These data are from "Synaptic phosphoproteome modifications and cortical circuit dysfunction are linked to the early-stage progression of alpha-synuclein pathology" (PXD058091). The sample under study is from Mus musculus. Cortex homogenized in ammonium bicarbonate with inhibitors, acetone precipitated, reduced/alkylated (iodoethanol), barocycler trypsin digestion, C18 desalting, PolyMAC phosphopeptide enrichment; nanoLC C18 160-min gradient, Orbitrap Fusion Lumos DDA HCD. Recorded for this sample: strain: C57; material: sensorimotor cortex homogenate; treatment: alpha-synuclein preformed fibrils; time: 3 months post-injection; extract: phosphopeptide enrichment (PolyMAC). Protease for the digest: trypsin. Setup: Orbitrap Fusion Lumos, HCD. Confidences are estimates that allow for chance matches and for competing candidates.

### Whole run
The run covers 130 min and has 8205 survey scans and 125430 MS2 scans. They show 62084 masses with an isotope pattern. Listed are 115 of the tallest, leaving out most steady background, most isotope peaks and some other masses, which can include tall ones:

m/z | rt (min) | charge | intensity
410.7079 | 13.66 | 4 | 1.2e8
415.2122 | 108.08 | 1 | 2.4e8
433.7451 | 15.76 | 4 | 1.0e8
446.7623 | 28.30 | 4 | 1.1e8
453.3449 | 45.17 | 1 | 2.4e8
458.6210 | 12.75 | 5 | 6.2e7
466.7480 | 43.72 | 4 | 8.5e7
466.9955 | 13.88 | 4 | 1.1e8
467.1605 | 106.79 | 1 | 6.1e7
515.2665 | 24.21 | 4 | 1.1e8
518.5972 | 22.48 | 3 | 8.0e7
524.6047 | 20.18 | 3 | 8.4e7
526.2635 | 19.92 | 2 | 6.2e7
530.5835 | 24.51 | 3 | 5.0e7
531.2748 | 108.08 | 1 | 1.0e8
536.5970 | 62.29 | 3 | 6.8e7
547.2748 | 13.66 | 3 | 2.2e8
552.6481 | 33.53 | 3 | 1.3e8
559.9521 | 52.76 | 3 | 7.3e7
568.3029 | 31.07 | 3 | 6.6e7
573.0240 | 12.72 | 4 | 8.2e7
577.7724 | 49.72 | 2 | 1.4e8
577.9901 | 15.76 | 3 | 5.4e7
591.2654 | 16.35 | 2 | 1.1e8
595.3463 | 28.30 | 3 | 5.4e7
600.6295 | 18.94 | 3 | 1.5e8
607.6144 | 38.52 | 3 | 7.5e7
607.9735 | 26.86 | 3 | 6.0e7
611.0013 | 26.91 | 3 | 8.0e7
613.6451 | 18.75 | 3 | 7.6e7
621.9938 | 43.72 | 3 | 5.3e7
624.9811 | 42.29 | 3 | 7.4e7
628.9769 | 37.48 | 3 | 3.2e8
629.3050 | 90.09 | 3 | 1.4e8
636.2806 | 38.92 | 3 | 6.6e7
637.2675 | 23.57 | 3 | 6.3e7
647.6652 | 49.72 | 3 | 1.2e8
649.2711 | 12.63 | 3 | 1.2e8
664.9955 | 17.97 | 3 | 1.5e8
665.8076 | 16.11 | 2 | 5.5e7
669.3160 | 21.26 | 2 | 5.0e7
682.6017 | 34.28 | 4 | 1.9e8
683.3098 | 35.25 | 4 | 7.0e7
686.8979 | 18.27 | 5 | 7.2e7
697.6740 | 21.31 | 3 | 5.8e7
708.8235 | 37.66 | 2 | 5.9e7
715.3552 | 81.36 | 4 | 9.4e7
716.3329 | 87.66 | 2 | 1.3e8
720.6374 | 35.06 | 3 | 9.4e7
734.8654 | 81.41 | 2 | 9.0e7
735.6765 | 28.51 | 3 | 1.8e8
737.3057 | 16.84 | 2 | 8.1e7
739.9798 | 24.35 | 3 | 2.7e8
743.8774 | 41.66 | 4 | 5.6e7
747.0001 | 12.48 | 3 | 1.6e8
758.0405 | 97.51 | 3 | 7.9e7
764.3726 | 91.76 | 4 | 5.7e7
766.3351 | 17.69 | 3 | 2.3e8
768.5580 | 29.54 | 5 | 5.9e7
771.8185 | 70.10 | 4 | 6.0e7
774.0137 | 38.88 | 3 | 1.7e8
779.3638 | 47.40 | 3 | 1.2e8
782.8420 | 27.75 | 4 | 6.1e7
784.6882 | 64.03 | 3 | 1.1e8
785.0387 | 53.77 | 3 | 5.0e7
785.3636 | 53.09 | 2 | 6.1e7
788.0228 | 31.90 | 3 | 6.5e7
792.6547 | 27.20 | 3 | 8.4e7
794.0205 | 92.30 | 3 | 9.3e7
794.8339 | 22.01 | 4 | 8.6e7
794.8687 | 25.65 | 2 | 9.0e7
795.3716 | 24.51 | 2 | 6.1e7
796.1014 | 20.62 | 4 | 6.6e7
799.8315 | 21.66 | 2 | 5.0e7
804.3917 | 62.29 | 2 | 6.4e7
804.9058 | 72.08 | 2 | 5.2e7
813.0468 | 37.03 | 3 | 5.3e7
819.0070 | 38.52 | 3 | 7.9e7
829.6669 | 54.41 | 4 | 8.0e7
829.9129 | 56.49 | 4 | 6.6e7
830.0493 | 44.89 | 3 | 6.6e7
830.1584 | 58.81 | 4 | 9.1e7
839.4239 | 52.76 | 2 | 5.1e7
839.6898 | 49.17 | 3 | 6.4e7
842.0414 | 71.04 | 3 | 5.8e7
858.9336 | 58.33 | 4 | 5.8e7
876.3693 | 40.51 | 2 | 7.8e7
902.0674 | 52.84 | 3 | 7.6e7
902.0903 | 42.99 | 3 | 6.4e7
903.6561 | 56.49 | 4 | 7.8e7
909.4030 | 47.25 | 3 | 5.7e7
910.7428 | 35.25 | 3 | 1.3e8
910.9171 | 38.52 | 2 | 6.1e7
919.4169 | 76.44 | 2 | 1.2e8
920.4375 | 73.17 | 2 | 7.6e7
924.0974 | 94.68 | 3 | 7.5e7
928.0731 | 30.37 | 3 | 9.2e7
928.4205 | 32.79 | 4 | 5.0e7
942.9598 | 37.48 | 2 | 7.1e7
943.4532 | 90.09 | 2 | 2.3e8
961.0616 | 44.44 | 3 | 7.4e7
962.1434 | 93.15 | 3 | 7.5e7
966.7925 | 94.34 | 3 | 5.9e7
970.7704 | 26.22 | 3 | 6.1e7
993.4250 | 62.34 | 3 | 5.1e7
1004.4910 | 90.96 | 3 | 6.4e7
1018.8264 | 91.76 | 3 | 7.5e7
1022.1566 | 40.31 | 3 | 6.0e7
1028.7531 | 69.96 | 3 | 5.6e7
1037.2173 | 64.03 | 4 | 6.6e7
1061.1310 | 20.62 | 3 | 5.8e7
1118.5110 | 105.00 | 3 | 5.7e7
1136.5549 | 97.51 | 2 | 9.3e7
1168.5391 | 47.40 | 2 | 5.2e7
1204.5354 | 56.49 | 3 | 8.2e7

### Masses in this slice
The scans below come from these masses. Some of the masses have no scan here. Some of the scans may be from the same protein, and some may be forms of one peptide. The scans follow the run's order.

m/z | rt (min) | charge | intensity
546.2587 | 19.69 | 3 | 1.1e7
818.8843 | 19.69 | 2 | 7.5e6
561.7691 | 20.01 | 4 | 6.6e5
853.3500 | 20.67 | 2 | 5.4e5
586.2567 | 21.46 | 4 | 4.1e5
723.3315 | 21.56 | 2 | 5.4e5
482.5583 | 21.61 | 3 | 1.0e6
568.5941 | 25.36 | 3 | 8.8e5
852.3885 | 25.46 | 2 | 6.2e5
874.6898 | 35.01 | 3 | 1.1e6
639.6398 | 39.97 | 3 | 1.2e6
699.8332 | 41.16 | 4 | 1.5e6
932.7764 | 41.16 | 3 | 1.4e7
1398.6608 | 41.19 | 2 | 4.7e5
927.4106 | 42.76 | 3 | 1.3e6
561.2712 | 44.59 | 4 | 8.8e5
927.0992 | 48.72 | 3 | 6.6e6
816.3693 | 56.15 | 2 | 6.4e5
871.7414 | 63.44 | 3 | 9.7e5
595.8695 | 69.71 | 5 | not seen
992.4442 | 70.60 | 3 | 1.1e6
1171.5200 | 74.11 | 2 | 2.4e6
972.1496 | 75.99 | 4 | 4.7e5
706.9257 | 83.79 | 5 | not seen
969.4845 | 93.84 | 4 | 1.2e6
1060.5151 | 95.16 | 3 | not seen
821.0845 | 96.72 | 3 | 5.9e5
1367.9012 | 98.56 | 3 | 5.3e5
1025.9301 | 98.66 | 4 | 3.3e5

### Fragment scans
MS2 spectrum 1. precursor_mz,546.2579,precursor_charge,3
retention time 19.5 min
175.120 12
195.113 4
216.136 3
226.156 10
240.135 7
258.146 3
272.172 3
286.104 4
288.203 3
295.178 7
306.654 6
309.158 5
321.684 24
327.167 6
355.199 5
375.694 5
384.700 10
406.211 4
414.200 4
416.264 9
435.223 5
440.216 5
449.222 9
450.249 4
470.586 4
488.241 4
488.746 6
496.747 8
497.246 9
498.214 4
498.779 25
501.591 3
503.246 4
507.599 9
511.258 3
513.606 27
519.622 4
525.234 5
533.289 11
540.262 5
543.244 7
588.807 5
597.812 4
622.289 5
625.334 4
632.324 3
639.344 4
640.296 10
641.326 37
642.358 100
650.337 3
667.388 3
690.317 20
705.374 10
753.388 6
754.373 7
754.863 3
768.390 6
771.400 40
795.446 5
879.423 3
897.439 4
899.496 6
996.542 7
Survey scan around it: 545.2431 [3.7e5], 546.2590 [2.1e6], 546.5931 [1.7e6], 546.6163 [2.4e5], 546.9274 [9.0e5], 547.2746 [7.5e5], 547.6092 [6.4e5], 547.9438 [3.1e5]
Shortlist:
1) (ac)-SKSES(ph)PKEPEQLR (very high)
Source protein: Heterogeneous nuclear ribonucleoprotein A1 (Hnrnpa1, P49312)
Fragment annotation:
175.12,y(1)
216.14,internal-KS
226.16,internal-PK
240.14,b(2)-H2O
258.15,b(2)
288.20,y(2)
321.68,y(5)++
327.17,b(3)-H2O
355.20,internal-PKE
384.70,b(7)-H3PO4++
416.26,y(3)
449.22,b(8)-H3PO4++
450.25,y(7)++
498.21,b(8)++
498.78,y(8)++
503.25,y(12)+++
513.61,parent-H3PO4+++
533.29,y(9)-H3PO4++
540.26,parent-H2O+++
543.24,b(5)-H3PO4
597.81,y(10)-H3PO4++
625.33,y(5)-NH3
640.30,b(6)-H3PO4
641.33,y(11)-H3PO4++
642.36,y(5)
690.32,y(11)++
705.37,y(12)-H3PO4++
753.39,y(6)-H2O
754.37,y(12)++
768.39,b(7)-H3PO4
771.40,y(6)
897.44,b(8)-H3PO4
899.50,y(7)
996.54,y(8)

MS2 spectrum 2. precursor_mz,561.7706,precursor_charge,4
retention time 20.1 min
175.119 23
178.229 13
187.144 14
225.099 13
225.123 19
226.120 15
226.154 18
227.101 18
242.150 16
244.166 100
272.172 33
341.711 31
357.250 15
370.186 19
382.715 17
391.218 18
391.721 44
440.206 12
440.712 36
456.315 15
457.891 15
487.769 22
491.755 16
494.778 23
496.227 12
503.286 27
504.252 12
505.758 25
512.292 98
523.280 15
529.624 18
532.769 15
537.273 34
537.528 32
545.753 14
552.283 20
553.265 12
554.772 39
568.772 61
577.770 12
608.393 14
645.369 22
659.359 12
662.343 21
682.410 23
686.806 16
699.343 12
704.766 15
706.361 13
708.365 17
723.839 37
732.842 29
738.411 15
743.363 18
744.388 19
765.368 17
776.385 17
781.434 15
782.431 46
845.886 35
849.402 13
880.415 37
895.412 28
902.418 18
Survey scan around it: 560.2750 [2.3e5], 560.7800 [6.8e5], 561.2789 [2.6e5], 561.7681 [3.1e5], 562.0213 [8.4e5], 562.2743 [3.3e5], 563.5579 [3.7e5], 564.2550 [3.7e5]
Shortlist:
1) GSPEQQRHPHPGSS(ph)PEVLPK (low)
2) GS(ph)PEQQRHPHPGSSPEVLPK (low)
3) GSPEQQRHPHPGS(ph)SPEVLPK (very low)
The doubt is over which residue is modified.
Source protein: Coiled-coil domain-containing protein 85A (Ccdc85a, Q5SP85)
Fragment annotation (best match):
226.15,y(2)-H2O
244.17,y(2)
341.71,y(6)++
357.25,y(3)
391.22,internal-RHP
456.32,y(4)
537.27,parent-H3PO4++++
537.53,parent-H3PO4++++ isotope
545.75,y(10)++
568.77,b(10)-H2O++
577.77,b(10)++
682.41,y(6)
732.84,b(14)-H3PO4++
765.37,b(7)-H2O
845.89,b(16)-H3PO4++
849.40,y(7)
895.41,b(17)-H3PO4++
902.42,b(8)-H2O

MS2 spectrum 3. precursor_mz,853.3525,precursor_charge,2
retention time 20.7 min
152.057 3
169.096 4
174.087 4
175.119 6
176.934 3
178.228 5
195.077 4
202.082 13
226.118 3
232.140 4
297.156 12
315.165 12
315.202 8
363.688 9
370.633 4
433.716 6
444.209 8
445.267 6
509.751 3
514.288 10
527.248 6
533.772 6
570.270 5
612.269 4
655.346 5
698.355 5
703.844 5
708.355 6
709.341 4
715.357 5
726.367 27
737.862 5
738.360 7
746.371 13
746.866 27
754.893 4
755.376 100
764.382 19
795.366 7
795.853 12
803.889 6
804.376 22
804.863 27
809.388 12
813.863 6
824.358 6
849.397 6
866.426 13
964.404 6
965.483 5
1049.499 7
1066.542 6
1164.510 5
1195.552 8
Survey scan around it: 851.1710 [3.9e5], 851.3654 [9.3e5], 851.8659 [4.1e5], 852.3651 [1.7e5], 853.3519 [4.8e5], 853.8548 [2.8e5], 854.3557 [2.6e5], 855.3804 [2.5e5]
Shortlist:
1) NSLETVGT(ph)PDS(ph)GRGR (high)
2) NSLET(ph)VGTPDS(ph)GRGR (very low)
The doubt is over which residue is modified.
Source protein: Isoform 4 of Synaptotagmin-7 (Syt7, Q9R0N7-4) (or a close relative)
Fragment annotation (best match):
174.09,a(2)
175.12,y(1)
202.08,b(2)
232.14,y(2)
297.16,b(3)-H2O
315.17,b(3)
363.69,y(7)-H3PO4++
444.21,b(4)
445.27,y(4)
514.29,y(5)-H3PO4
527.25,b(5)-H2O
612.27,y(5)
726.37,y(7)-H3PO4
804.38,parent-H3PO4++
964.40,y(9)-H3PO4
1164.51,y(11)-H3PO4

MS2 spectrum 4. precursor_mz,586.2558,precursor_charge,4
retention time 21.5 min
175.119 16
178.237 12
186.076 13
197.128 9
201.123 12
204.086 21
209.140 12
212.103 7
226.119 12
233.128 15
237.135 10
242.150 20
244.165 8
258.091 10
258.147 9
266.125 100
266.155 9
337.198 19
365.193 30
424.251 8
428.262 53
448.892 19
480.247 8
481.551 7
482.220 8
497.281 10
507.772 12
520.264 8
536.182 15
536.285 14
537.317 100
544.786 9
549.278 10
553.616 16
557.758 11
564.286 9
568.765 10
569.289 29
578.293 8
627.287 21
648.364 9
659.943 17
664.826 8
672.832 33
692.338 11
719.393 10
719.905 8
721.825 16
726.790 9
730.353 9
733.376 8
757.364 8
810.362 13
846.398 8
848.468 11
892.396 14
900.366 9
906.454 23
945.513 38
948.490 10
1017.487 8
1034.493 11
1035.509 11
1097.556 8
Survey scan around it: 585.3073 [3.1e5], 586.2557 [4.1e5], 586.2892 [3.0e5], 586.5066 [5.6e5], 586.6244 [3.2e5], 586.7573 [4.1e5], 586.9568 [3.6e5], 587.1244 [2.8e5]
Shortlist:
1) AGHVPYC(cam)DPC(cam)KGPNGHS(ph)PGVR (high)
Source protein: Zinc finger FYVE domain-containing protein 1 (Zfyve1, Q810J8)
Fragment annotation:
175.12,y(1)
266.13,b(3)
337.20,a(4)
365.19,b(4)
428.26,y(4)
480.25,y(10)-H3PO4++
481.55,y(13)+++
497.28,y(5)-H3PO4
536.18,internal-PYC(cam)D
659.94,y(17)+++
672.83,y(13)-H3PO4++
721.83,y(13)++
730.35,y(14)-H3PO4++
810.36,y(15)-H3PO4++
900.37,b(8)

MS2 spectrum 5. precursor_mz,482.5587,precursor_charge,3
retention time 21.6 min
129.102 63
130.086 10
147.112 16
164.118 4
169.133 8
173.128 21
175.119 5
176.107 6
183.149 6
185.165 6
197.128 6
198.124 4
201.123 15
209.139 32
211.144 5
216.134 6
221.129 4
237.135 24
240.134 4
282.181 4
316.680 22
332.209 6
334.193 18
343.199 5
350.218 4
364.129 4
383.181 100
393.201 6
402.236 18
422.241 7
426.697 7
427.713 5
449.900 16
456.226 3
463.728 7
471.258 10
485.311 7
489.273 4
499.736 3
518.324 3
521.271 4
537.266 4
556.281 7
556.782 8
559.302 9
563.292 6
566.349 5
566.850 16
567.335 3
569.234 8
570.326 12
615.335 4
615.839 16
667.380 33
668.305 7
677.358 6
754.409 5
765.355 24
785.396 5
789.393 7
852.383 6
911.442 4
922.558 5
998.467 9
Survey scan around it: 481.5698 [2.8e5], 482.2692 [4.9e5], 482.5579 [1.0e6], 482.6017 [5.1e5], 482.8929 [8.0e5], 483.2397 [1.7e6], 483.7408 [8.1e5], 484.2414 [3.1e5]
Shortlist:
1) HVLSGS(ph)PEHFQK (very high)
Source protein: Coiled-coil domain-containing protein 85A (Ccdc85a, Q5SP85)
Fragment annotation:
129.10,y(1)-H2O
130.09,y(1)-NH3
147.11,y(1)
209.14,a(2)
237.14,b(2)
332.21,b(3)-H2O
350.22,b(3)
393.20,y(6)++
422.24,y(3)
427.71,y(7)-H3PO4++
449.90,parent-H3PO4+++
456.23,y(8)-H3PO4++
463.73,b(9)-H3PO4++
499.74,y(9)-H3PO4++
537.27,b(10)-H3PO4++
556.28,y(10)-H3PO4++
556.78,y(10)-H3PO4++ isotope
559.30,y(4)
563.29,b(6)-H3PO4
785.40,y(6)
789.39,b(8)-H3PO4
911.44,y(8)-H3PO4
998.47,y(9)-H3PO4

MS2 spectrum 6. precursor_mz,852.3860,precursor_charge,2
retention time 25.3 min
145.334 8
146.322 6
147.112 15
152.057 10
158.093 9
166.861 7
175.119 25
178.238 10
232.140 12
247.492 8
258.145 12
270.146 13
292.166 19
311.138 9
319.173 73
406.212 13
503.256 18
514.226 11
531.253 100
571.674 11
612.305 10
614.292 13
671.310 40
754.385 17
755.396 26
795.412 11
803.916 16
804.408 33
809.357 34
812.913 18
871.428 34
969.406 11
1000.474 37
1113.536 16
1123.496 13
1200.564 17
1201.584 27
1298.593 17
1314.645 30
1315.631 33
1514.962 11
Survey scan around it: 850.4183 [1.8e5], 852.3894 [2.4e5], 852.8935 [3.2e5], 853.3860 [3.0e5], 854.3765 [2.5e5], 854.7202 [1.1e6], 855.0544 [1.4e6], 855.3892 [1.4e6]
Shortlist:
1) YKNSLETVGT(ph)PDSGR (very high)
Source protein: Isoform 4 of Synaptotagmin-7 (Syt7, Q9R0N7-4) (or a close relative)
Fragment annotation:
158.09,y(1)-NH3
175.12,y(1)
232.14,y(2)
258.15,internal-TVG
292.17,b(2)
319.17,y(3)
406.21,b(3)
514.23,y(5)-NH3
531.25,y(5)
614.29,y(6)-H3PO4
671.31,y(7)-H3PO4
871.43,y(9)-H3PO4
969.41,y(9)
1000.47,y(10)-H3PO4

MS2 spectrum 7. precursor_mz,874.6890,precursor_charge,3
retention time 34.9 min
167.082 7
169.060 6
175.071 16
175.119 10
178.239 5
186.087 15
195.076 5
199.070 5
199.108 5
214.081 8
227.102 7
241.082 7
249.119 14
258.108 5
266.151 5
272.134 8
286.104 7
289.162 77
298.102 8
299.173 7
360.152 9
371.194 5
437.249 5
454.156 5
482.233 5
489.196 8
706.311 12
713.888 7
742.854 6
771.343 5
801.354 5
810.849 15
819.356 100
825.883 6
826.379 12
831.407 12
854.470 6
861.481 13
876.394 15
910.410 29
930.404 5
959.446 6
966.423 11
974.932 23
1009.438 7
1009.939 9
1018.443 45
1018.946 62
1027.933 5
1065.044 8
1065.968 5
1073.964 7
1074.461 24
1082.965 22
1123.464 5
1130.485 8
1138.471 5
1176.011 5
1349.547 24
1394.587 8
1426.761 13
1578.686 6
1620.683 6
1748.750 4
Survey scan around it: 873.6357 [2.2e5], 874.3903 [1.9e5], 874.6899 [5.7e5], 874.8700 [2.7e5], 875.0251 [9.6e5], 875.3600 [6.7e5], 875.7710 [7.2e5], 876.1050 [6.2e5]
Shortlist:
1) SSGQESES(ph)IPEYTAEEEREDNR (high)
Source protein: Protein prune homolog 2 (Prune2, Q52KR3)
Fragment annotation:
175.07,b(2)
175.12,y(1)
186.09,internal-GQ
199.11,internal-PE-CO
214.08,b(3)-H2O
227.10,internal-PE
258.11,internal-QE
272.13,y(2)-NH3
289.16,y(2)
360.15,b(4)
489.20,b(5)
706.31,y(11)++
801.35,y(6)-NH3
810.85,y(13)-NH3++
819.36,y(13)++
910.41,y(15)-H3PO4++
974.93,y(16)-H3PO4++
1018.44,y(17)-H3PO4++
1018.95,y(17)-H3PO4++ isotope
1082.97,y(18)-H3PO4++
1130.49,y(9)-NH3
1394.59,y(11)-NH3
1620.68,y(13)-NH3

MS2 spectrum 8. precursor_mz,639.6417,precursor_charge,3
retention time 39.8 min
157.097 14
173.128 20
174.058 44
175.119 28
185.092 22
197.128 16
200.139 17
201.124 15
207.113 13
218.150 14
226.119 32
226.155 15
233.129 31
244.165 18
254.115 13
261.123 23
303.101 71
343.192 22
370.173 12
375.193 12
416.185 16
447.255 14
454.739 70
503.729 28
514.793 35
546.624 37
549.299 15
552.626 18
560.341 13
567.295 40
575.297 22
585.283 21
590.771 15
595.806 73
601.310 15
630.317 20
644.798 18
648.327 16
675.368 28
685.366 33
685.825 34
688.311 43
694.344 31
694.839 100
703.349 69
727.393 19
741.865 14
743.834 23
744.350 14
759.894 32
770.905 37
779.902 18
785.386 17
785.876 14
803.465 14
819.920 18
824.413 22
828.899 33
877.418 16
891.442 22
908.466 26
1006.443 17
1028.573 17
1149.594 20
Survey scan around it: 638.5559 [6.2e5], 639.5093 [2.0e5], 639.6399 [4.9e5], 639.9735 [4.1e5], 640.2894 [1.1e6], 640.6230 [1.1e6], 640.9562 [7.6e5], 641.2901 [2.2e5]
Shortlist:
1) YPSSISSS(ph)PQKDLTQAK (high)
2) YPSSIS(ph)SSPQKDLTQAK (very low)
The doubt is over which residue is modified.
Source protein: Ubiquitin-associated protein 2-like (Ubap2l, Q80X50)
Fragment annotation (best match):
200.14,y(2)-H2O
201.12,y(2)-NH3
218.15,y(2)
233.13,a(2)
261.12,b(2)
447.26,y(4)
514.79,y(9)++
549.30,y(10)-H3PO4++
560.34,y(5)
585.28,y(16)+++
675.37,y(6)
741.87,y(13)++
779.90,y(15)-H3PO4++
785.39,y(14)++
803.47,y(7)
828.90,y(15)++
877.42,y(16)++
1028.57,y(9)

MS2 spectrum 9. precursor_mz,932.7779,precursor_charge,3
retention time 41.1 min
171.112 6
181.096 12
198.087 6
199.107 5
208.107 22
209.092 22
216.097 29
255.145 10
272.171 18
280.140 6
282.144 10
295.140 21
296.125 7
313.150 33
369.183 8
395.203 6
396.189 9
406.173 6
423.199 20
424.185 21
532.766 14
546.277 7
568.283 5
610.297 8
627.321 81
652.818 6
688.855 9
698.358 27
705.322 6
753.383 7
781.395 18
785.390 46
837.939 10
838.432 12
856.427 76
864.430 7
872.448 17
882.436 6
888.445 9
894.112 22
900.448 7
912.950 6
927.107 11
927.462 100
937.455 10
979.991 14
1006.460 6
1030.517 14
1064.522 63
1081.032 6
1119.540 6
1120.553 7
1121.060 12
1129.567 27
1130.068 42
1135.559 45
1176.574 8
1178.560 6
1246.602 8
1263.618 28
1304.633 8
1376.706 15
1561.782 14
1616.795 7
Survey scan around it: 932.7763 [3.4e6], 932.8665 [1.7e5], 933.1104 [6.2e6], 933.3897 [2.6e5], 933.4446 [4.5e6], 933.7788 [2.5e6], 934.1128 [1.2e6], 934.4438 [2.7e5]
Shortlist:
1) QPSQPTTSQS(ph)LGQLQAHAASAPGSNPR (high)
2) QPSQPTTS(ph)QSLGQLQAHAASAPGSNPR (very low)
The doubt is over which residue is modified.
Source protein: Isoform 4 of Synaptotagmin-7 (Syt7, Q9R0N7-4) (or a close relative)
Fragment annotation (best match):
171.11,internal-LG
181.10,internal-PT-H2O
198.09,internal-SQ-H2O
199.11,internal-PT
208.11,b(2)-H2O
209.09,b(2)-NH3
216.10,internal-SQ
255.15,y(2)-NH3
272.17,y(2)
280.14,internal-AHA
295.14,b(3)-H2O
296.13,b(3)-NH3
313.15,b(3)
423.20,b(4)-H2O
424.19,b(4)-NH3
532.77,y(11)++
568.28,y(12)++
610.30,y(6)-NH3
627.32,y(6)
688.86,y(14)++
698.36,y(7)
781.40,y(16)++
785.39,y(8)
837.94,y(17)++
856.43,y(9)
872.45,y(18)-H3PO4++
927.11,parent-NH3+++
927.46,y(10)
979.99,y(20)-H3PO4++
1006.46,b(19)++
1030.52,y(21)-H3PO4++
1064.52,y(11)
1081.03,y(22)-H3PO4++
1129.57,y(23)-H3PO4++
1130.07,y(23)-H3PO4++ isotope
1135.56,y(12)
1178.56,y(23)++
1246.60,y(13)-NH3
1263.62,y(13)
1376.71,y(14)
1561.78,y(16)

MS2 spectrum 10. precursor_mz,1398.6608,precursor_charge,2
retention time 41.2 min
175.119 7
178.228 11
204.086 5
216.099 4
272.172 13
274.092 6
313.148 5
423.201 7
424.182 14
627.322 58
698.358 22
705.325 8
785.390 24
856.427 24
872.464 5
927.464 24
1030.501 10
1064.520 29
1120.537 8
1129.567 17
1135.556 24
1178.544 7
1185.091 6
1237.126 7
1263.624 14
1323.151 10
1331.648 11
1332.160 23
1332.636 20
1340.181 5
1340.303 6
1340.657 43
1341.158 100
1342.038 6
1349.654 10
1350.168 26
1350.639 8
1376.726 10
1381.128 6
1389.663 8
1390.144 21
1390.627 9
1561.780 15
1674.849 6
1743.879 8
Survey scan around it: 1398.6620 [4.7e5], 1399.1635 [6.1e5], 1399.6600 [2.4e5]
Same neutral mass as scan 9, in a different charge state and at about the same time. Shared peaks include that scan's y(8), y(9), y(10), y(11), y(12), y(13), y(16) and y(23)++.
Shortlist:
1) QPSQPTTSQS(ph)LGQLQAHAASAPGSNPR (low)
2) QPSQPTTS(ph)QSLGQLQAHAASAPGSNPR (very low)
3) QPSQPTT(ph)SQSLGQLQAHAASAPGSNPR (very low)
4) QPSQPT(ph)TSQSLGQLQAHAASAPGSNPR (very low)
The doubt is over which residue is modified.
Source protein: Isoform 4 of Synaptotagmin-7 (Syt7, Q9R0N7-4) (or a close relative)
Fragment annotation (best match):
175.12,y(1)
216.10,internal-SQ
272.17,y(2)
313.15,b(3)
423.20,b(4)-H2O
424.18,b(4)-NH3
627.32,y(6)
698.36,y(7)
785.39,y(8)
856.43,y(9)
927.46,y(10)
1030.50,y(21)-H3PO4++
1064.52,y(11)
1129.57,y(23)-H3PO4++
1135.56,y(12)
1178.54,y(23)++
1237.13,y(25)-H3PO4++
1263.62,y(13)
1349.65,parent-H3PO4++
1389.66,parent-H2O++
1390.14,parent-NH3++
1561.78,y(16)
1674.85,y(17)
1743.88,y(18)-H3PO4

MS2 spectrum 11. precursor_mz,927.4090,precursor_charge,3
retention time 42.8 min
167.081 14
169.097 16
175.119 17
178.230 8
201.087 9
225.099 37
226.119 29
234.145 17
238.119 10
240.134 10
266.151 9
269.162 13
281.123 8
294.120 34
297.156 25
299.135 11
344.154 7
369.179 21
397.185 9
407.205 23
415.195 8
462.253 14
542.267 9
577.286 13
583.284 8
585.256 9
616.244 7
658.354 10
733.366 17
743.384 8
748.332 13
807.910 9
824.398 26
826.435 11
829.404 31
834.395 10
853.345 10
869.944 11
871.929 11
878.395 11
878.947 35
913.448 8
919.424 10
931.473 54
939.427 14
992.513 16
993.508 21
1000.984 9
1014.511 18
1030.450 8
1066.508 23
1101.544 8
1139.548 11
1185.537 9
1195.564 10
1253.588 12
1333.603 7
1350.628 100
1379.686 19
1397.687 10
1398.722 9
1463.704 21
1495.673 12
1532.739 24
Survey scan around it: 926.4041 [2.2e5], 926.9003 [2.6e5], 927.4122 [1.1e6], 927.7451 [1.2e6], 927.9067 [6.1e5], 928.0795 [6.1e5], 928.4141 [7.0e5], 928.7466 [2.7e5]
Shortlist:
1) AAGGSAPAAESC(cam)PSAPAGAST(ph)PTGVDDLSK (moderate)
2) AAGGSAPAAESC(cam)PSAPAGAS(ph)TPTGVDDLSK (very low)
The doubt is over which residue is modified.
Source protein: Coiled-coil domain-containing protein 85A (Ccdc85a, Q5SP85)
Fragment annotation (best match):
226.12,internal-PAG
234.15,y(2)
240.13,internal-APA
297.16,internal-APAG
344.15,b(5)
369.18,internal-PAAE
397.19,b(6)-H2O
415.20,b(6)
462.25,y(4)
577.29,y(5)
583.28,b(8)
585.26,internal-PTGVDD
616.24,internal-PAAESC(cam)
733.37,y(7)
748.33,y(15)++
913.45,y(9)-H2O
931.47,y(9)
1014.51,y(10)-H3PO4
1101.54,y(11)-H3PO4
1397.69,y(15)-H3PO4
1495.67,y(15)

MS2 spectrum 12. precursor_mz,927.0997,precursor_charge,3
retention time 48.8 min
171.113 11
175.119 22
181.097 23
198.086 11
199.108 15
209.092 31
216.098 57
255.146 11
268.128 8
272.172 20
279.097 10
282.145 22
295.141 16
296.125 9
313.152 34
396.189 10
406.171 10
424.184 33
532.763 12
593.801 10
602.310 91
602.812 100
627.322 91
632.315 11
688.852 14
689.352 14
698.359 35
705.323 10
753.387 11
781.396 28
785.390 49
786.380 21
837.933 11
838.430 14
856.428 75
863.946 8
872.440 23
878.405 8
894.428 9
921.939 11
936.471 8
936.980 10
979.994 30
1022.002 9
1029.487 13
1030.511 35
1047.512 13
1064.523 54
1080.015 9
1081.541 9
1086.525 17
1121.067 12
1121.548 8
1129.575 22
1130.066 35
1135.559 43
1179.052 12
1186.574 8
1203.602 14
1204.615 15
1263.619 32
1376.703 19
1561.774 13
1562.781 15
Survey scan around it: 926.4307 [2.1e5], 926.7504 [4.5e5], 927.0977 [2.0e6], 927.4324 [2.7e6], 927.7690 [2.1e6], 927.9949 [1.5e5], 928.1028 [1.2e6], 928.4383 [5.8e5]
Against scan 9, the neutral mass is about 17.03 Da lighter. Recurring here: that scan's y(11)++, y(12), y(13), y(14), y(14)++, y(16), y(16)++ and y(17)++.
Shortlist:
1) (pyro)-QPSQPTTSQS(ph)LGQLQAHAASAPGSNPR (high)
2) (pyro)-QPSQPTTS(ph)QSLGQLQAHAASAPGSNPR (very low)
The doubt is over which residue is modified.
Source protein: Isoform 4 of Synaptotagmin-7 (Syt7, Q9R0N7-4) (or a close relative)
Fragment annotation (best match):
171.11,internal-LG
175.12,y(1)
181.10,a(2)
198.09,internal-SQ-H2O
199.11,internal-PT
209.09,b(2)
216.10,internal-SQ
255.15,y(2)-NH3
268.13,a(3)
272.17,y(2)
279.10,b(3)-NH3
295.14,internal-PSQ-H2O
296.13,b(3)
313.15,internal-PSQ
396.19,a(4)
406.17,b(4)-H2O
424.18,b(4)
532.76,y(11)++
627.32,y(6)
632.32,y(13)++
688.85,y(14)++
689.35,y(14)++ isotope
698.36,y(7)
705.32,b(7)-H2O
781.40,y(16)++
785.39,y(8)
837.93,y(17)++
838.43,y(17)++ isotope
856.43,y(9)
872.44,y(18)-H3PO4++
936.47,y(19)-H3PO4++
936.98,y(19)-H3PO4++ isotope
979.99,y(20)-H3PO4++
1030.51,y(21)-H3PO4++
1064.52,y(11)
1129.58,y(23)-H3PO4++
1135.56,y(12)
1263.62,y(13)
1376.70,y(14)
1561.77,y(16)
1562.78,y(16) isotope

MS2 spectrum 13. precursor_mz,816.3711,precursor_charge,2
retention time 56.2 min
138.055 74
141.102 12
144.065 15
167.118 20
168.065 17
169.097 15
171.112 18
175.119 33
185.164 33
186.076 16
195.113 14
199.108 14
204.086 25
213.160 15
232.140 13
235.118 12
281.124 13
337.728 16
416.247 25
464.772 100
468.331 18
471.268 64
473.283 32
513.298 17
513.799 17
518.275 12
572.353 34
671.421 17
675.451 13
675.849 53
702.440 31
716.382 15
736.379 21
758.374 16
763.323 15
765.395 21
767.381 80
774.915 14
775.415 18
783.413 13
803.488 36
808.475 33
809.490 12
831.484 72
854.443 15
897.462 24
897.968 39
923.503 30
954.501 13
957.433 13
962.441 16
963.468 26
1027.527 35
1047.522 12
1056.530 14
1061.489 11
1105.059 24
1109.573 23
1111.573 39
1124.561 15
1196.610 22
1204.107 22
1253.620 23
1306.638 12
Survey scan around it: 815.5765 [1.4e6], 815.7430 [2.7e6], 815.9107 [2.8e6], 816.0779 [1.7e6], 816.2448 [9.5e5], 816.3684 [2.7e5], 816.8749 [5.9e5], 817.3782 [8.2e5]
Shortlist:
1) S(ph)NPGSWDHVVGQIR (very high)
Source protein: Isoform 4 of Synaptotagmin-7 (Syt7, Q9R0N7-4) (or a close relative)
Fragment annotation:
175.12,y(1)
281.12,b(3)-H3PO4
473.28,y(4)
572.35,y(5)
671.42,y(6)
675.85,y(12)++
767.38,parent-H3PO4++
808.48,y(7)
923.50,y(8)
1061.49,b(10)-H3PO4
1109.57,y(9)
1196.61,y(10)
1253.62,y(11)

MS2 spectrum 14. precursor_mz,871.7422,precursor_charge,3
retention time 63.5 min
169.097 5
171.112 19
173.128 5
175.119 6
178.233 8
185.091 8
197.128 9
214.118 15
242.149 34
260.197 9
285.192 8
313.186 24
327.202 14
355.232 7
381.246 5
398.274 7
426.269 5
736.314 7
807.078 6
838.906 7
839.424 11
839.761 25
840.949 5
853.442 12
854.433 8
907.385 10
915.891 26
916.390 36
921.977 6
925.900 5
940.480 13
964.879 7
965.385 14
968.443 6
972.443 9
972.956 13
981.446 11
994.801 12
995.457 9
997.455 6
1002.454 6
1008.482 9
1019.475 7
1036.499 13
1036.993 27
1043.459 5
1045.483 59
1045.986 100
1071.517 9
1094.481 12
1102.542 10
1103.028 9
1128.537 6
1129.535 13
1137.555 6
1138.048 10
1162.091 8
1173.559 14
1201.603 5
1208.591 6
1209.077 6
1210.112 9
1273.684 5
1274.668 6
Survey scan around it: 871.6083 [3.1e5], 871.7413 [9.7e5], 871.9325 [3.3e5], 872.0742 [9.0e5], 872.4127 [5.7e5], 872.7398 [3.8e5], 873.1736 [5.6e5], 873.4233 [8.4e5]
Shortlist:
1) VAAALPGMESTQDRS(ph)REDMIDIK (low)
2) VAAALPGMES(ph)TQDRSREDMIDIK (very low)
3) VAAALPGMEST(ph)QDRSREDMIDIK (very low)
The doubt is over which residue is modified.
Source protein: Ras-related protein Rab-6A (Rab6a, P35279)
Fragment annotation (best match):
171.11,b(2)
214.12,internal-AAA
242.15,b(3)
260.20,y(2)
285.19,a(4)
313.19,b(4)
327.20,internal-AAAL
398.27,a(5)
426.27,b(5)
968.44,y(16)-H3PO4++
1045.48,y(18)-H3PO4++
1045.99,y(18)-H3PO4++ isotope
1094.48,y(18)++
1137.56,y(20)-H3PO4++
1138.05,y(20)-H3PO4++ isotope
1208.59,y(22)-H3PO4++

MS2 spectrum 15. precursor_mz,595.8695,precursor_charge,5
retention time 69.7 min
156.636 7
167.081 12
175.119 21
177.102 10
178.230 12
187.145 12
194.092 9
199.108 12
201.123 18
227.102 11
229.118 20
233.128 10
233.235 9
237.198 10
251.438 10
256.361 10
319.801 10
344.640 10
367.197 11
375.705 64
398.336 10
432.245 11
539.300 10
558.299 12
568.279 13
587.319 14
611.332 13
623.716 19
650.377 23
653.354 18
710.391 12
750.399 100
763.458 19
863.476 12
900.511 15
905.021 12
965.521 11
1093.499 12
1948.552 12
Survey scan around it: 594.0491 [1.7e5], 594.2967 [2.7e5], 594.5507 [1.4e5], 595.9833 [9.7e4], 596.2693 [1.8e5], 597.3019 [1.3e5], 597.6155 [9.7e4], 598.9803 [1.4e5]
Shortlist:
1) LDPYDSSEDDKEYVGFAT(ph)LPNQVHR (low)
2) LDPYDSS(ph)EDDKEYVGFATLPNQVHR (very low)
3) LDPYDS(ph)SEDDKEYVGFATLPNQVHR (very low)
4) LDPYDSSEDDKEY(ph)VGFATLPNQVHR (very low)
The doubt is over which residue is modified.
Source protein: Septin-4 (Septin4, P28661)
Fragment annotation (best match):
175.12,y(1)
201.12,a(2)
229.12,b(2)
367.20,y(6)-NH3++
375.71,y(6)++
432.25,y(7)++
539.30,y(4)
611.33,y(11)-H3PO4++
653.35,y(5)
750.40,y(6)
863.48,y(7)

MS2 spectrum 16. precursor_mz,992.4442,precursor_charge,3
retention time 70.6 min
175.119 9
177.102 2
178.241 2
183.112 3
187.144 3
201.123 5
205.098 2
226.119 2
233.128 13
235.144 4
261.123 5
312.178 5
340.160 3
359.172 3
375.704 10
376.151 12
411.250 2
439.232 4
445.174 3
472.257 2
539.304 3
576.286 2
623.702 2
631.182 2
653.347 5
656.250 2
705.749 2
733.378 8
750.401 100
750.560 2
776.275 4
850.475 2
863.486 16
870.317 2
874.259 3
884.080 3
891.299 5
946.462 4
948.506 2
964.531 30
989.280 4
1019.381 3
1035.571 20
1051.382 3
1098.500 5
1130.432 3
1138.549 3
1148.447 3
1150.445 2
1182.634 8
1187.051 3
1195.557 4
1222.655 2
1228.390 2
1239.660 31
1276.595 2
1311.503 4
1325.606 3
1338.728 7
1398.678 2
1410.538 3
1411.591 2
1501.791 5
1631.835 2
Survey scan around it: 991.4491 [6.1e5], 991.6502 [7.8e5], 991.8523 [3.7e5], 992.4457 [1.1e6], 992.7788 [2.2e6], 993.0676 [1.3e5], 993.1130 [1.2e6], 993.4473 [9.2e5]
Shortlist:
1) LDPYDS(ph)SEDDKEYVGFATLPNQVHR (low)
2) LDPYDSS(ph)EDDKEYVGFATLPNQVHR (very low)
3) LDPY(ph)DSSEDDKEYVGFATLPNQVHR (very low)
The doubt is over which residue is modified.
Source protein: Septin-4 (Septin4, P28661)
Fragment annotation (best match):
175.12,y(1)
177.10,internal-GF-CO
201.12,a(2)
205.10,internal-GF
233.13,internal-PY-CO
261.12,internal-PY
312.18,y(2)
340.16,internal-PNQ
375.70,y(6)++
376.15,internal-DPY
411.25,y(3)
439.23,internal-PNQV
539.30,y(4)
576.29,internal-PNQVH
653.35,y(5)
733.38,y(6)-NH3
750.40,y(6)
863.49,y(7)
964.53,y(8)
1035.57,y(9)
1182.63,y(10)
1239.66,y(11)
1276.60,y(22)-H3PO4++
1338.73,y(12)
1501.79,y(13)

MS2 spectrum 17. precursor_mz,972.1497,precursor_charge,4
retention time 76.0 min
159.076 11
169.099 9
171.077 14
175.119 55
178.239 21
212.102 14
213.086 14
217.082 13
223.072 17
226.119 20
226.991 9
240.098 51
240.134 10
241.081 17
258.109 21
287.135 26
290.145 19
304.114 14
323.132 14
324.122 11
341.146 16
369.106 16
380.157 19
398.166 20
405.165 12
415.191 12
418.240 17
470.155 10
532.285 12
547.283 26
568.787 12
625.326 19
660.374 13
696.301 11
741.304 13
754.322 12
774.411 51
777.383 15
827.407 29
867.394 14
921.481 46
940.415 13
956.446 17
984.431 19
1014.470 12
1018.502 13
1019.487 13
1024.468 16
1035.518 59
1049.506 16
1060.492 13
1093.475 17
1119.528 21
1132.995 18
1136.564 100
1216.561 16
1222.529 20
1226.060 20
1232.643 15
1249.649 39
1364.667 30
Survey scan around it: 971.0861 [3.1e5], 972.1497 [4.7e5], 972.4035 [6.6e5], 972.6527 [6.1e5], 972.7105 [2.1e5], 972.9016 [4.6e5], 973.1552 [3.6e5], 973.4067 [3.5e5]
Shortlist:
1) EQTGQMADHLEGLS(ph)S(ph)DDEETSTDITNFNLEKDR (low)
2) EQT(ph)GQMADHLEGLSS(ph)DDEETSTDITNFNLEKDR (very low)
3) EQT(ph)GQMADHLEGLS(ph)SDDEETSTDITNFNLEKDR (very low)
The doubt is over which residue is modified.
Source protein: PAX3- and PAX7-binding protein 1 (Paxbp1, P58501)
Fragment annotation (best match):
159.08,internal-TG
175.12,y(1)
217.08,internal-TD
240.10,b(2)-H2O
241.08,b(2)-NH3
258.11,b(2)
287.14,internal-QTG
290.15,y(2)
304.11,internal-STD
341.15,b(3)-H2O
398.17,b(4)-H2O
415.19,internal-QTGQ
418.24,y(3)
547.28,y(4)
568.79,y(9)++
625.33,y(10)++
660.37,y(5)
774.41,y(6)
827.41,y(14)++
921.48,y(7)
956.45,y(16)++
1018.50,y(8)-NH3
1035.52,y(8)
1093.48,b(10)-H2O
1119.53,y(9)-NH3
1136.56,y(9)
1222.53,b(11)-H2O
1249.65,y(10)
1364.67,y(11)

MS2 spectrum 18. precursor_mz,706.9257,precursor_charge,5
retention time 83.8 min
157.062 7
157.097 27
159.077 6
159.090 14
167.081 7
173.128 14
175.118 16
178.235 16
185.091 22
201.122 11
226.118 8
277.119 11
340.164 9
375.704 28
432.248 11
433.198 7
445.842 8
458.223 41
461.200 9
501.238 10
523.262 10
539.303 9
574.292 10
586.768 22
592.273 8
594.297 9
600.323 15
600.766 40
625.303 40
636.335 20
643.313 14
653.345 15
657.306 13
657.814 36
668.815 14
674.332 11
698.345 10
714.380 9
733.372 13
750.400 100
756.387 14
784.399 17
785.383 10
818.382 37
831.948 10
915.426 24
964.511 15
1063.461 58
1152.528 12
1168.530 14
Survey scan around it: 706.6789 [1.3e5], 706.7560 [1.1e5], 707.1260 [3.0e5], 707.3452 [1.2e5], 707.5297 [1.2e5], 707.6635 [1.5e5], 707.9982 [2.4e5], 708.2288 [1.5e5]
Shortlist:
1) SPWGKLDPYDSSEDDKEY(ph)VGFATLPNQVHR (very low)
2) SPWGKLDPYDS(ph)SEDDKEYVGFATLPNQVHR (very low)
3) SPWGKLDPYDSS(ph)EDDKEYVGFATLPNQVHR (very low)
4) SPWGKLDPY(ph)DSSEDDKEYVGFATLPNQVHR (very low)
The doubt is over which residue is modified.
Source protein: Septin-4 (Septin4, P28661), if the peptide is right
Fragment annotation (best match):
157.10,a(2)
159.09,immonium W
167.08,b(2)-H2O
175.12,y(1)
185.09,b(2)
340.16,internal-PNQ
375.70,y(6)++
432.25,y(7)++
539.30,y(4)
653.35,y(5)
733.37,y(6)-NH3
750.40,y(6)
784.40,b(7)

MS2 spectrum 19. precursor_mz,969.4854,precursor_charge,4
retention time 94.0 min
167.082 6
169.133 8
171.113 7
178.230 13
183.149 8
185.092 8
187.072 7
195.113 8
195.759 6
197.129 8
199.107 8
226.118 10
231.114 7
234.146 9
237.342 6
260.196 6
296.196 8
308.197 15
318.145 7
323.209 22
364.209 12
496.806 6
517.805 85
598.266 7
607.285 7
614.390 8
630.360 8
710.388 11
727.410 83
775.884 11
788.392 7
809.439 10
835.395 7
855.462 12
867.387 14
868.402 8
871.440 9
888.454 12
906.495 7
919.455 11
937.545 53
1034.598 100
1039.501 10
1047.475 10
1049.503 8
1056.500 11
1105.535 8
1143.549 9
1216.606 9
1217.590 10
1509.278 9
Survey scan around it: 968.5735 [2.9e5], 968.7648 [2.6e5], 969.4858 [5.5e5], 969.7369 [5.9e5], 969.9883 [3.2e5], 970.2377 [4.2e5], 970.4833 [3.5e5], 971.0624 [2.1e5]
Shortlist:
1) FTSSQTQSPTPPKPPS(ph)PSFELGLSNFPPLPGAAGNLK as its M+1 isotope (very low)
2) FTSSQTQSPT(ph)PPKPPSPSFELGLSNFPPLPGAAGNLK as its M+1 isotope (very low)
3) FTSSQTQSPTPPKPPSPSFELGLS(ph)NFPPLPGAAGNLK as its M+1 isotope (very low)
4) FTSSQTQSPTPPKPPSPS(ph)FELGLSNFPPLPGAAGNLK as its M+1 isotope (very low)
The doubt is over which residue is modified.
Source protein: La-related protein 4B (Larp4b, Q6A0A2), if the peptide is right
Fragment annotation (best match):
167.08,internal-SP-H2O
171.11,internal-LG
185.09,internal-SP
195.11,internal-PP
199.11,internal-PT
226.12,internal-PGA
231.11,b(2)-H2O
260.20,y(2)
308.20,internal-PPL
318.15,b(3)-H2O
323.21,internal-PPK
364.21,y(8)++
517.81,y(11)++
630.36,y(7)
710.39,y(8)-NH3
727.41,y(8)
867.39,b(8)
937.55,y(10)
1034.60,y(11)
1047.48,b(10)-H2O

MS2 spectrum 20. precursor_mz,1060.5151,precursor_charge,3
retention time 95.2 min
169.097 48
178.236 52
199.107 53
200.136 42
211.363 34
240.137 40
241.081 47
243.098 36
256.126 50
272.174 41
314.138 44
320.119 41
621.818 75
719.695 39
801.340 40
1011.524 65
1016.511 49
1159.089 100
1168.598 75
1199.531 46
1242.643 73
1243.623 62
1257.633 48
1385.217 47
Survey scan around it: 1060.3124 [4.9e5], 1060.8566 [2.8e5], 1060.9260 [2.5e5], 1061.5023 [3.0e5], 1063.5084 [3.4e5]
Shortlist:
1) (ac)-AEAPASPVPLS(ph)PLEVELDPEFEPQSRPR (high)
Source protein: Forkhead box protein O3 (Foxo3, Q9WVH4)
Fragment annotation:
240.14,internal-APA
243.10,b(2)
272.17,y(2)
314.14,b(3)
621.82,y(10)++
1016.51,y(8)
1159.09,y(20)-H3PO4++
1242.64,y(10)
1257.63,y(21)++

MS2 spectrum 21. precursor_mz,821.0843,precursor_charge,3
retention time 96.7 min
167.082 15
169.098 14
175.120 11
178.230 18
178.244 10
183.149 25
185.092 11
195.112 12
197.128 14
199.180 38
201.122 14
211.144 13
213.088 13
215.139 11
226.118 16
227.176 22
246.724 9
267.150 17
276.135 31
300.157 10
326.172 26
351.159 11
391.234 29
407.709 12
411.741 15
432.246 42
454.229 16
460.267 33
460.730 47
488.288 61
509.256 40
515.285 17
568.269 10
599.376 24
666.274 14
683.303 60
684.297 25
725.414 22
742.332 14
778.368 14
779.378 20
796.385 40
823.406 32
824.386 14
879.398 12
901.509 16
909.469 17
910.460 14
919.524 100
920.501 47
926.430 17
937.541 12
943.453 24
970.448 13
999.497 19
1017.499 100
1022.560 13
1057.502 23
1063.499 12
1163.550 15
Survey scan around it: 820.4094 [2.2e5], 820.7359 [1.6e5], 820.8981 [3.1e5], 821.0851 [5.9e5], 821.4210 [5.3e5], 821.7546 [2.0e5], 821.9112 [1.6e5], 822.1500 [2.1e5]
Shortlist:
1) LLPIDGANDLFFQPPPLT(ph)PTSK (high)
Source protein: Protein O-GlcNAcase (Oga, Q9EQQ9)
Fragment annotation:
199.18,a(2)
227.18,b(2)
326.17,internal-PID
411.74,y(8)-H3PO4++
432.25,y(4)
454.23,internal-PIDGA
460.27,y(9)-H3PO4++
460.73,y(8)++
509.26,y(9)++
515.29,y(5)-H3PO4
725.41,y(7)-H3PO4
823.41,y(7)
909.47,b(9)
919.52,y(9)-H3PO4
999.50,y(9)-H2O
1017.50,y(9)
1022.56,b(10)

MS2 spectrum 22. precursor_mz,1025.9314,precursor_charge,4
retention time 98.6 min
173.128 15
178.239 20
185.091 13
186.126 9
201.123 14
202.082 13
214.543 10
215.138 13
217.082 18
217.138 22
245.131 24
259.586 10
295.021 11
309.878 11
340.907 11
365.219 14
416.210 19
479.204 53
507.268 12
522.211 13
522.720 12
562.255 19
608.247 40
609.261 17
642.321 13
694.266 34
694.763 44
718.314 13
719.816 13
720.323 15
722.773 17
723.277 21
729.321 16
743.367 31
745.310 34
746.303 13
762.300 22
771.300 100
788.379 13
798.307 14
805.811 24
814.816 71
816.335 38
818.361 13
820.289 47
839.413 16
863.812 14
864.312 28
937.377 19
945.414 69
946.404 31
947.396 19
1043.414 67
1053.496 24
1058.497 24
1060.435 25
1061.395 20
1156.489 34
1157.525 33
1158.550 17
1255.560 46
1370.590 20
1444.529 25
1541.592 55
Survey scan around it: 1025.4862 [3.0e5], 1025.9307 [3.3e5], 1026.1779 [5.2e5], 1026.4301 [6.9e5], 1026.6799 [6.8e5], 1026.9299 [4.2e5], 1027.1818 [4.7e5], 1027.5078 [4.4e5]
Shortlist:
1) TETRSS(ph)VSDLVNSLTSEMLMLSPGS(ph)EEDEAHEGC(cam)SR (very low)
2) TETRS(ph)SVSDLVNSLTSEMLMLSPGS(ph)EEDEAHEGC(cam)SR (very low)
3) T(ph)ETRSSVSDLVNSLTSEMLMLSPGS(ph)EEDEAHEGC(cam)SR (very low)
4) TET(ph)RSSVSDLVNSLTSEMLMLSPGS(ph)EEDEAHEGC(cam)SR (very low)
The doubt is over which residue is modified.
Source protein: Isoform 4 of Synaptotagmin-7 (Syt7, Q9R0N7-4) (or a close relative)
Fragment annotation (best match):
173.13,internal-SL-CO
185.09,internal-SP
201.12,internal-SL
202.08,internal-NS
215.14,internal-LT
217.08,internal-SE
217.14,internal-ML-CO
245.13,internal-ML
479.20,y(4)
522.21,b(9)++
608.25,y(5)
694.27,y(12)-H3PO4++
694.76,y(12)-H3PO4++ isotope
719.82,b(13)-H2O++
720.32,b(13)-H2O++ isotope
722.77,y(13)-H3PO4++
723.28,y(13)-H3PO4++ isotope
743.37,b(7)-H3PO4
745.31,y(6)
771.30,y(14)-H3PO4++
814.82,y(15)-H3PO4++
816.34,y(7)
820.29,y(14)++
863.81,y(15)++
864.31,y(15)++ isotope
945.41,b(9)-H3PO4
1043.41,b(9)
1058.50,b(10)-H3PO4
1156.49,b(10)
1255.56,b(11)
1444.53,y(13)-H3PO4
1541.59,y(14)-H3PO4

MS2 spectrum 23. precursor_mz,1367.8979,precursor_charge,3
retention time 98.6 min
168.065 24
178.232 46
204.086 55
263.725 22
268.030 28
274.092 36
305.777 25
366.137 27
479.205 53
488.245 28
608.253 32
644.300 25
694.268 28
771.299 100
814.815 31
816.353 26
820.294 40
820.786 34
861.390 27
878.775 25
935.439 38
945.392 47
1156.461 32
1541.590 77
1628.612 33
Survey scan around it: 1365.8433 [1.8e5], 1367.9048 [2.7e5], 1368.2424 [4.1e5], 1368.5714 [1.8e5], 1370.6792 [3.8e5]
Shortlist:
1) TETRSS(ph)VSDLVNSLTSEMLMLSPGS(ph)EEDEAHEGC(cam)SR as its M+1 isotope (very low)
2) TETRSSVS(ph)DLVNSLTSEMLMLSPGS(ph)EEDEAHEGC(cam)SR as its M+1 isotope (very low)
3) TETRS(ph)SVSDLVNSLTSEMLMLSPGS(ph)EEDEAHEGC(cam)SR as its M+1 isotope (very low)
4) TETRS(ph)SVSDLVN(deam)SLTSEMLMLSPGS(ph)EEDEAHEGC(cam)SR (very low)
Source protein: Isoform 4 of Synaptotagmin-7 (Syt7, Q9R0N7-4) (or a close relative), if the peptide is right
Fragment annotation (best match):
479.21,y(4)
488.25,b(4)
608.25,y(5)
644.30,b(6)-H3PO4
694.27,y(12)-H3PO4++
771.30,y(14)-H3PO4++
814.82,y(15)-H3PO4++
816.35,y(7)
820.29,y(14)++
945.39,y(8)
1541.59,y(14)-H3PO4
1628.61,y(15)-H3PO4

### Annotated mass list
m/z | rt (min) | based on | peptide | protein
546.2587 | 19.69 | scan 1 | (ac)-SKSES(ph)PKEPEQLR | Hnrnpa1
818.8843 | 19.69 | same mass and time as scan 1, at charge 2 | (ac)-SKSES(ph)PKEPEQLR | Hnrnpa1
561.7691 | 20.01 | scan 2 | GSPEQQRHPHPGSS(ph)PEVLPK (site uncertain) | Ccdc85a
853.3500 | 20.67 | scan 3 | NSLETVGT(ph)PDS(ph)GRGR (site uncertain) | Syt7 (or a close relative)
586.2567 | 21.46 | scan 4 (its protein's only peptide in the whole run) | AGHVPYC(cam)DPC(cam)KGPNGHS(ph)PGVR | Zfyve1 (rests on one peptide)
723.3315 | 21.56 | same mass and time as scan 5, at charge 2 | HVLSGS(ph)PEHFQK | Ccdc85a
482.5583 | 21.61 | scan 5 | HVLSGS(ph)PEHFQK | Ccdc85a
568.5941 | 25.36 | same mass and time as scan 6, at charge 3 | YKNSLETVGT(ph)PDSGR | Syt7 (or a close relative)
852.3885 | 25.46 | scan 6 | YKNSLETVGT(ph)PDSGR | Syt7 (or a close relative)
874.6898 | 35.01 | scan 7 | SSGQESES(ph)IPEYTAEEEREDNR | Prune2
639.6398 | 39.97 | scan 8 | YPSSISSS(ph)PQKDLTQAK (site uncertain) | Ubap2l
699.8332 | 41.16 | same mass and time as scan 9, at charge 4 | QPSQPTTSQS(ph)LGQLQAHAASAPGSNPR (site uncertain) | Syt7 (or a close relative)
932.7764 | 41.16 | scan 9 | QPSQPTTSQS(ph)LGQLQAHAASAPGSNPR (site uncertain) | Syt7 (or a close relative)
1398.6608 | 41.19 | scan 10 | QPSQPTTSQS(ph)LGQLQAHAASAPGSNPR (site uncertain) | Syt7 (or a close relative)
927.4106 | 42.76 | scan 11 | AAGGSAPAAESC(cam)PSAPAGAST(ph)PTGVDDLSK (site uncertain) | Ccdc85a
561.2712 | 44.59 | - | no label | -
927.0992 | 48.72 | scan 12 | (pyro)-QPSQPTTSQS(ph)LGQLQAHAASAPGSNPR (site uncertain) | Syt7 (or a close relative)
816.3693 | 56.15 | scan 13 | S(ph)NPGSWDHVVGQIR | Syt7 (or a close relative)
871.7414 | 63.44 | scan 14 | VAAALPGMESTQDRS(ph)REDMIDIK (site uncertain) | Rab6a
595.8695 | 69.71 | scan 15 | LDPYDSSEDDKEYVGFAT(ph)LPNQVHR (site uncertain) | Septin4
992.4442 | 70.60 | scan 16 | LDPYDS(ph)SEDDKEYVGFATLPNQVHR (site uncertain) | Septin4
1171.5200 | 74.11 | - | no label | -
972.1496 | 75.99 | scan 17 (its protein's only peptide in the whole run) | EQTGQMADHLEGLS(ph)S(ph)DDEETSTDITNFNLEKDR (site uncertain) | Paxbp1 (rests on one peptide)
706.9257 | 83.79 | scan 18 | SPWGKLDPYDSSEDDKEY(ph)VGFATLPNQVHR (only a guess) | Septin4, if the peptide is right
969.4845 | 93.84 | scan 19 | FTSSQTQSPTPPKPPS(ph)PSFELGLSNFPPLPGAAGNLK as its M+1 isotope (only a guess) | Larp4b, if the peptide is right
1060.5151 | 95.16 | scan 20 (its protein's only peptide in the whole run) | (ac)-AEAPASPVPLS(ph)PLEVELDPEFEPQSRPR | Foxo3 (rests on one peptide)
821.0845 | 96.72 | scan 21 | LLPIDGANDLFFQPPPLT(ph)PTSK | Oga
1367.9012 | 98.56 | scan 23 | TETRSS(ph)VSDLVNSLTSEMLMLSPGS(ph)EEDEAHEGC(cam)SR as its M+1 isotope (only a guess) | Syt7 (or a close relative), if the peptide is right
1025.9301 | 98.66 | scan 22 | TETRSS(ph)VSDLVNSLTSEMLMLSPGS(ph)EEDEAHEGC(cam)SR (site uncertain) | Syt7 (or a close relative)

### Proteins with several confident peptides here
- Scans 2, 5 and 11: 3 peptides of Coiled-coil domain-containing protein 85A (Ccdc85a, Q5SP85). These scans cover residues 4-33 and 283-314 of its 500 residues.
- Scans 3, 6, 9, 10, 12, 13 and 22: 5 peptides of Isoform 4 of Synaptotagmin-7 (Syt7, Q9R0N7-4). These scans cover residues 49-65, 120-146, 172-185 and 262-297 of its 567 residues. Each could also come from a close relative. Scan 23 may belong here too.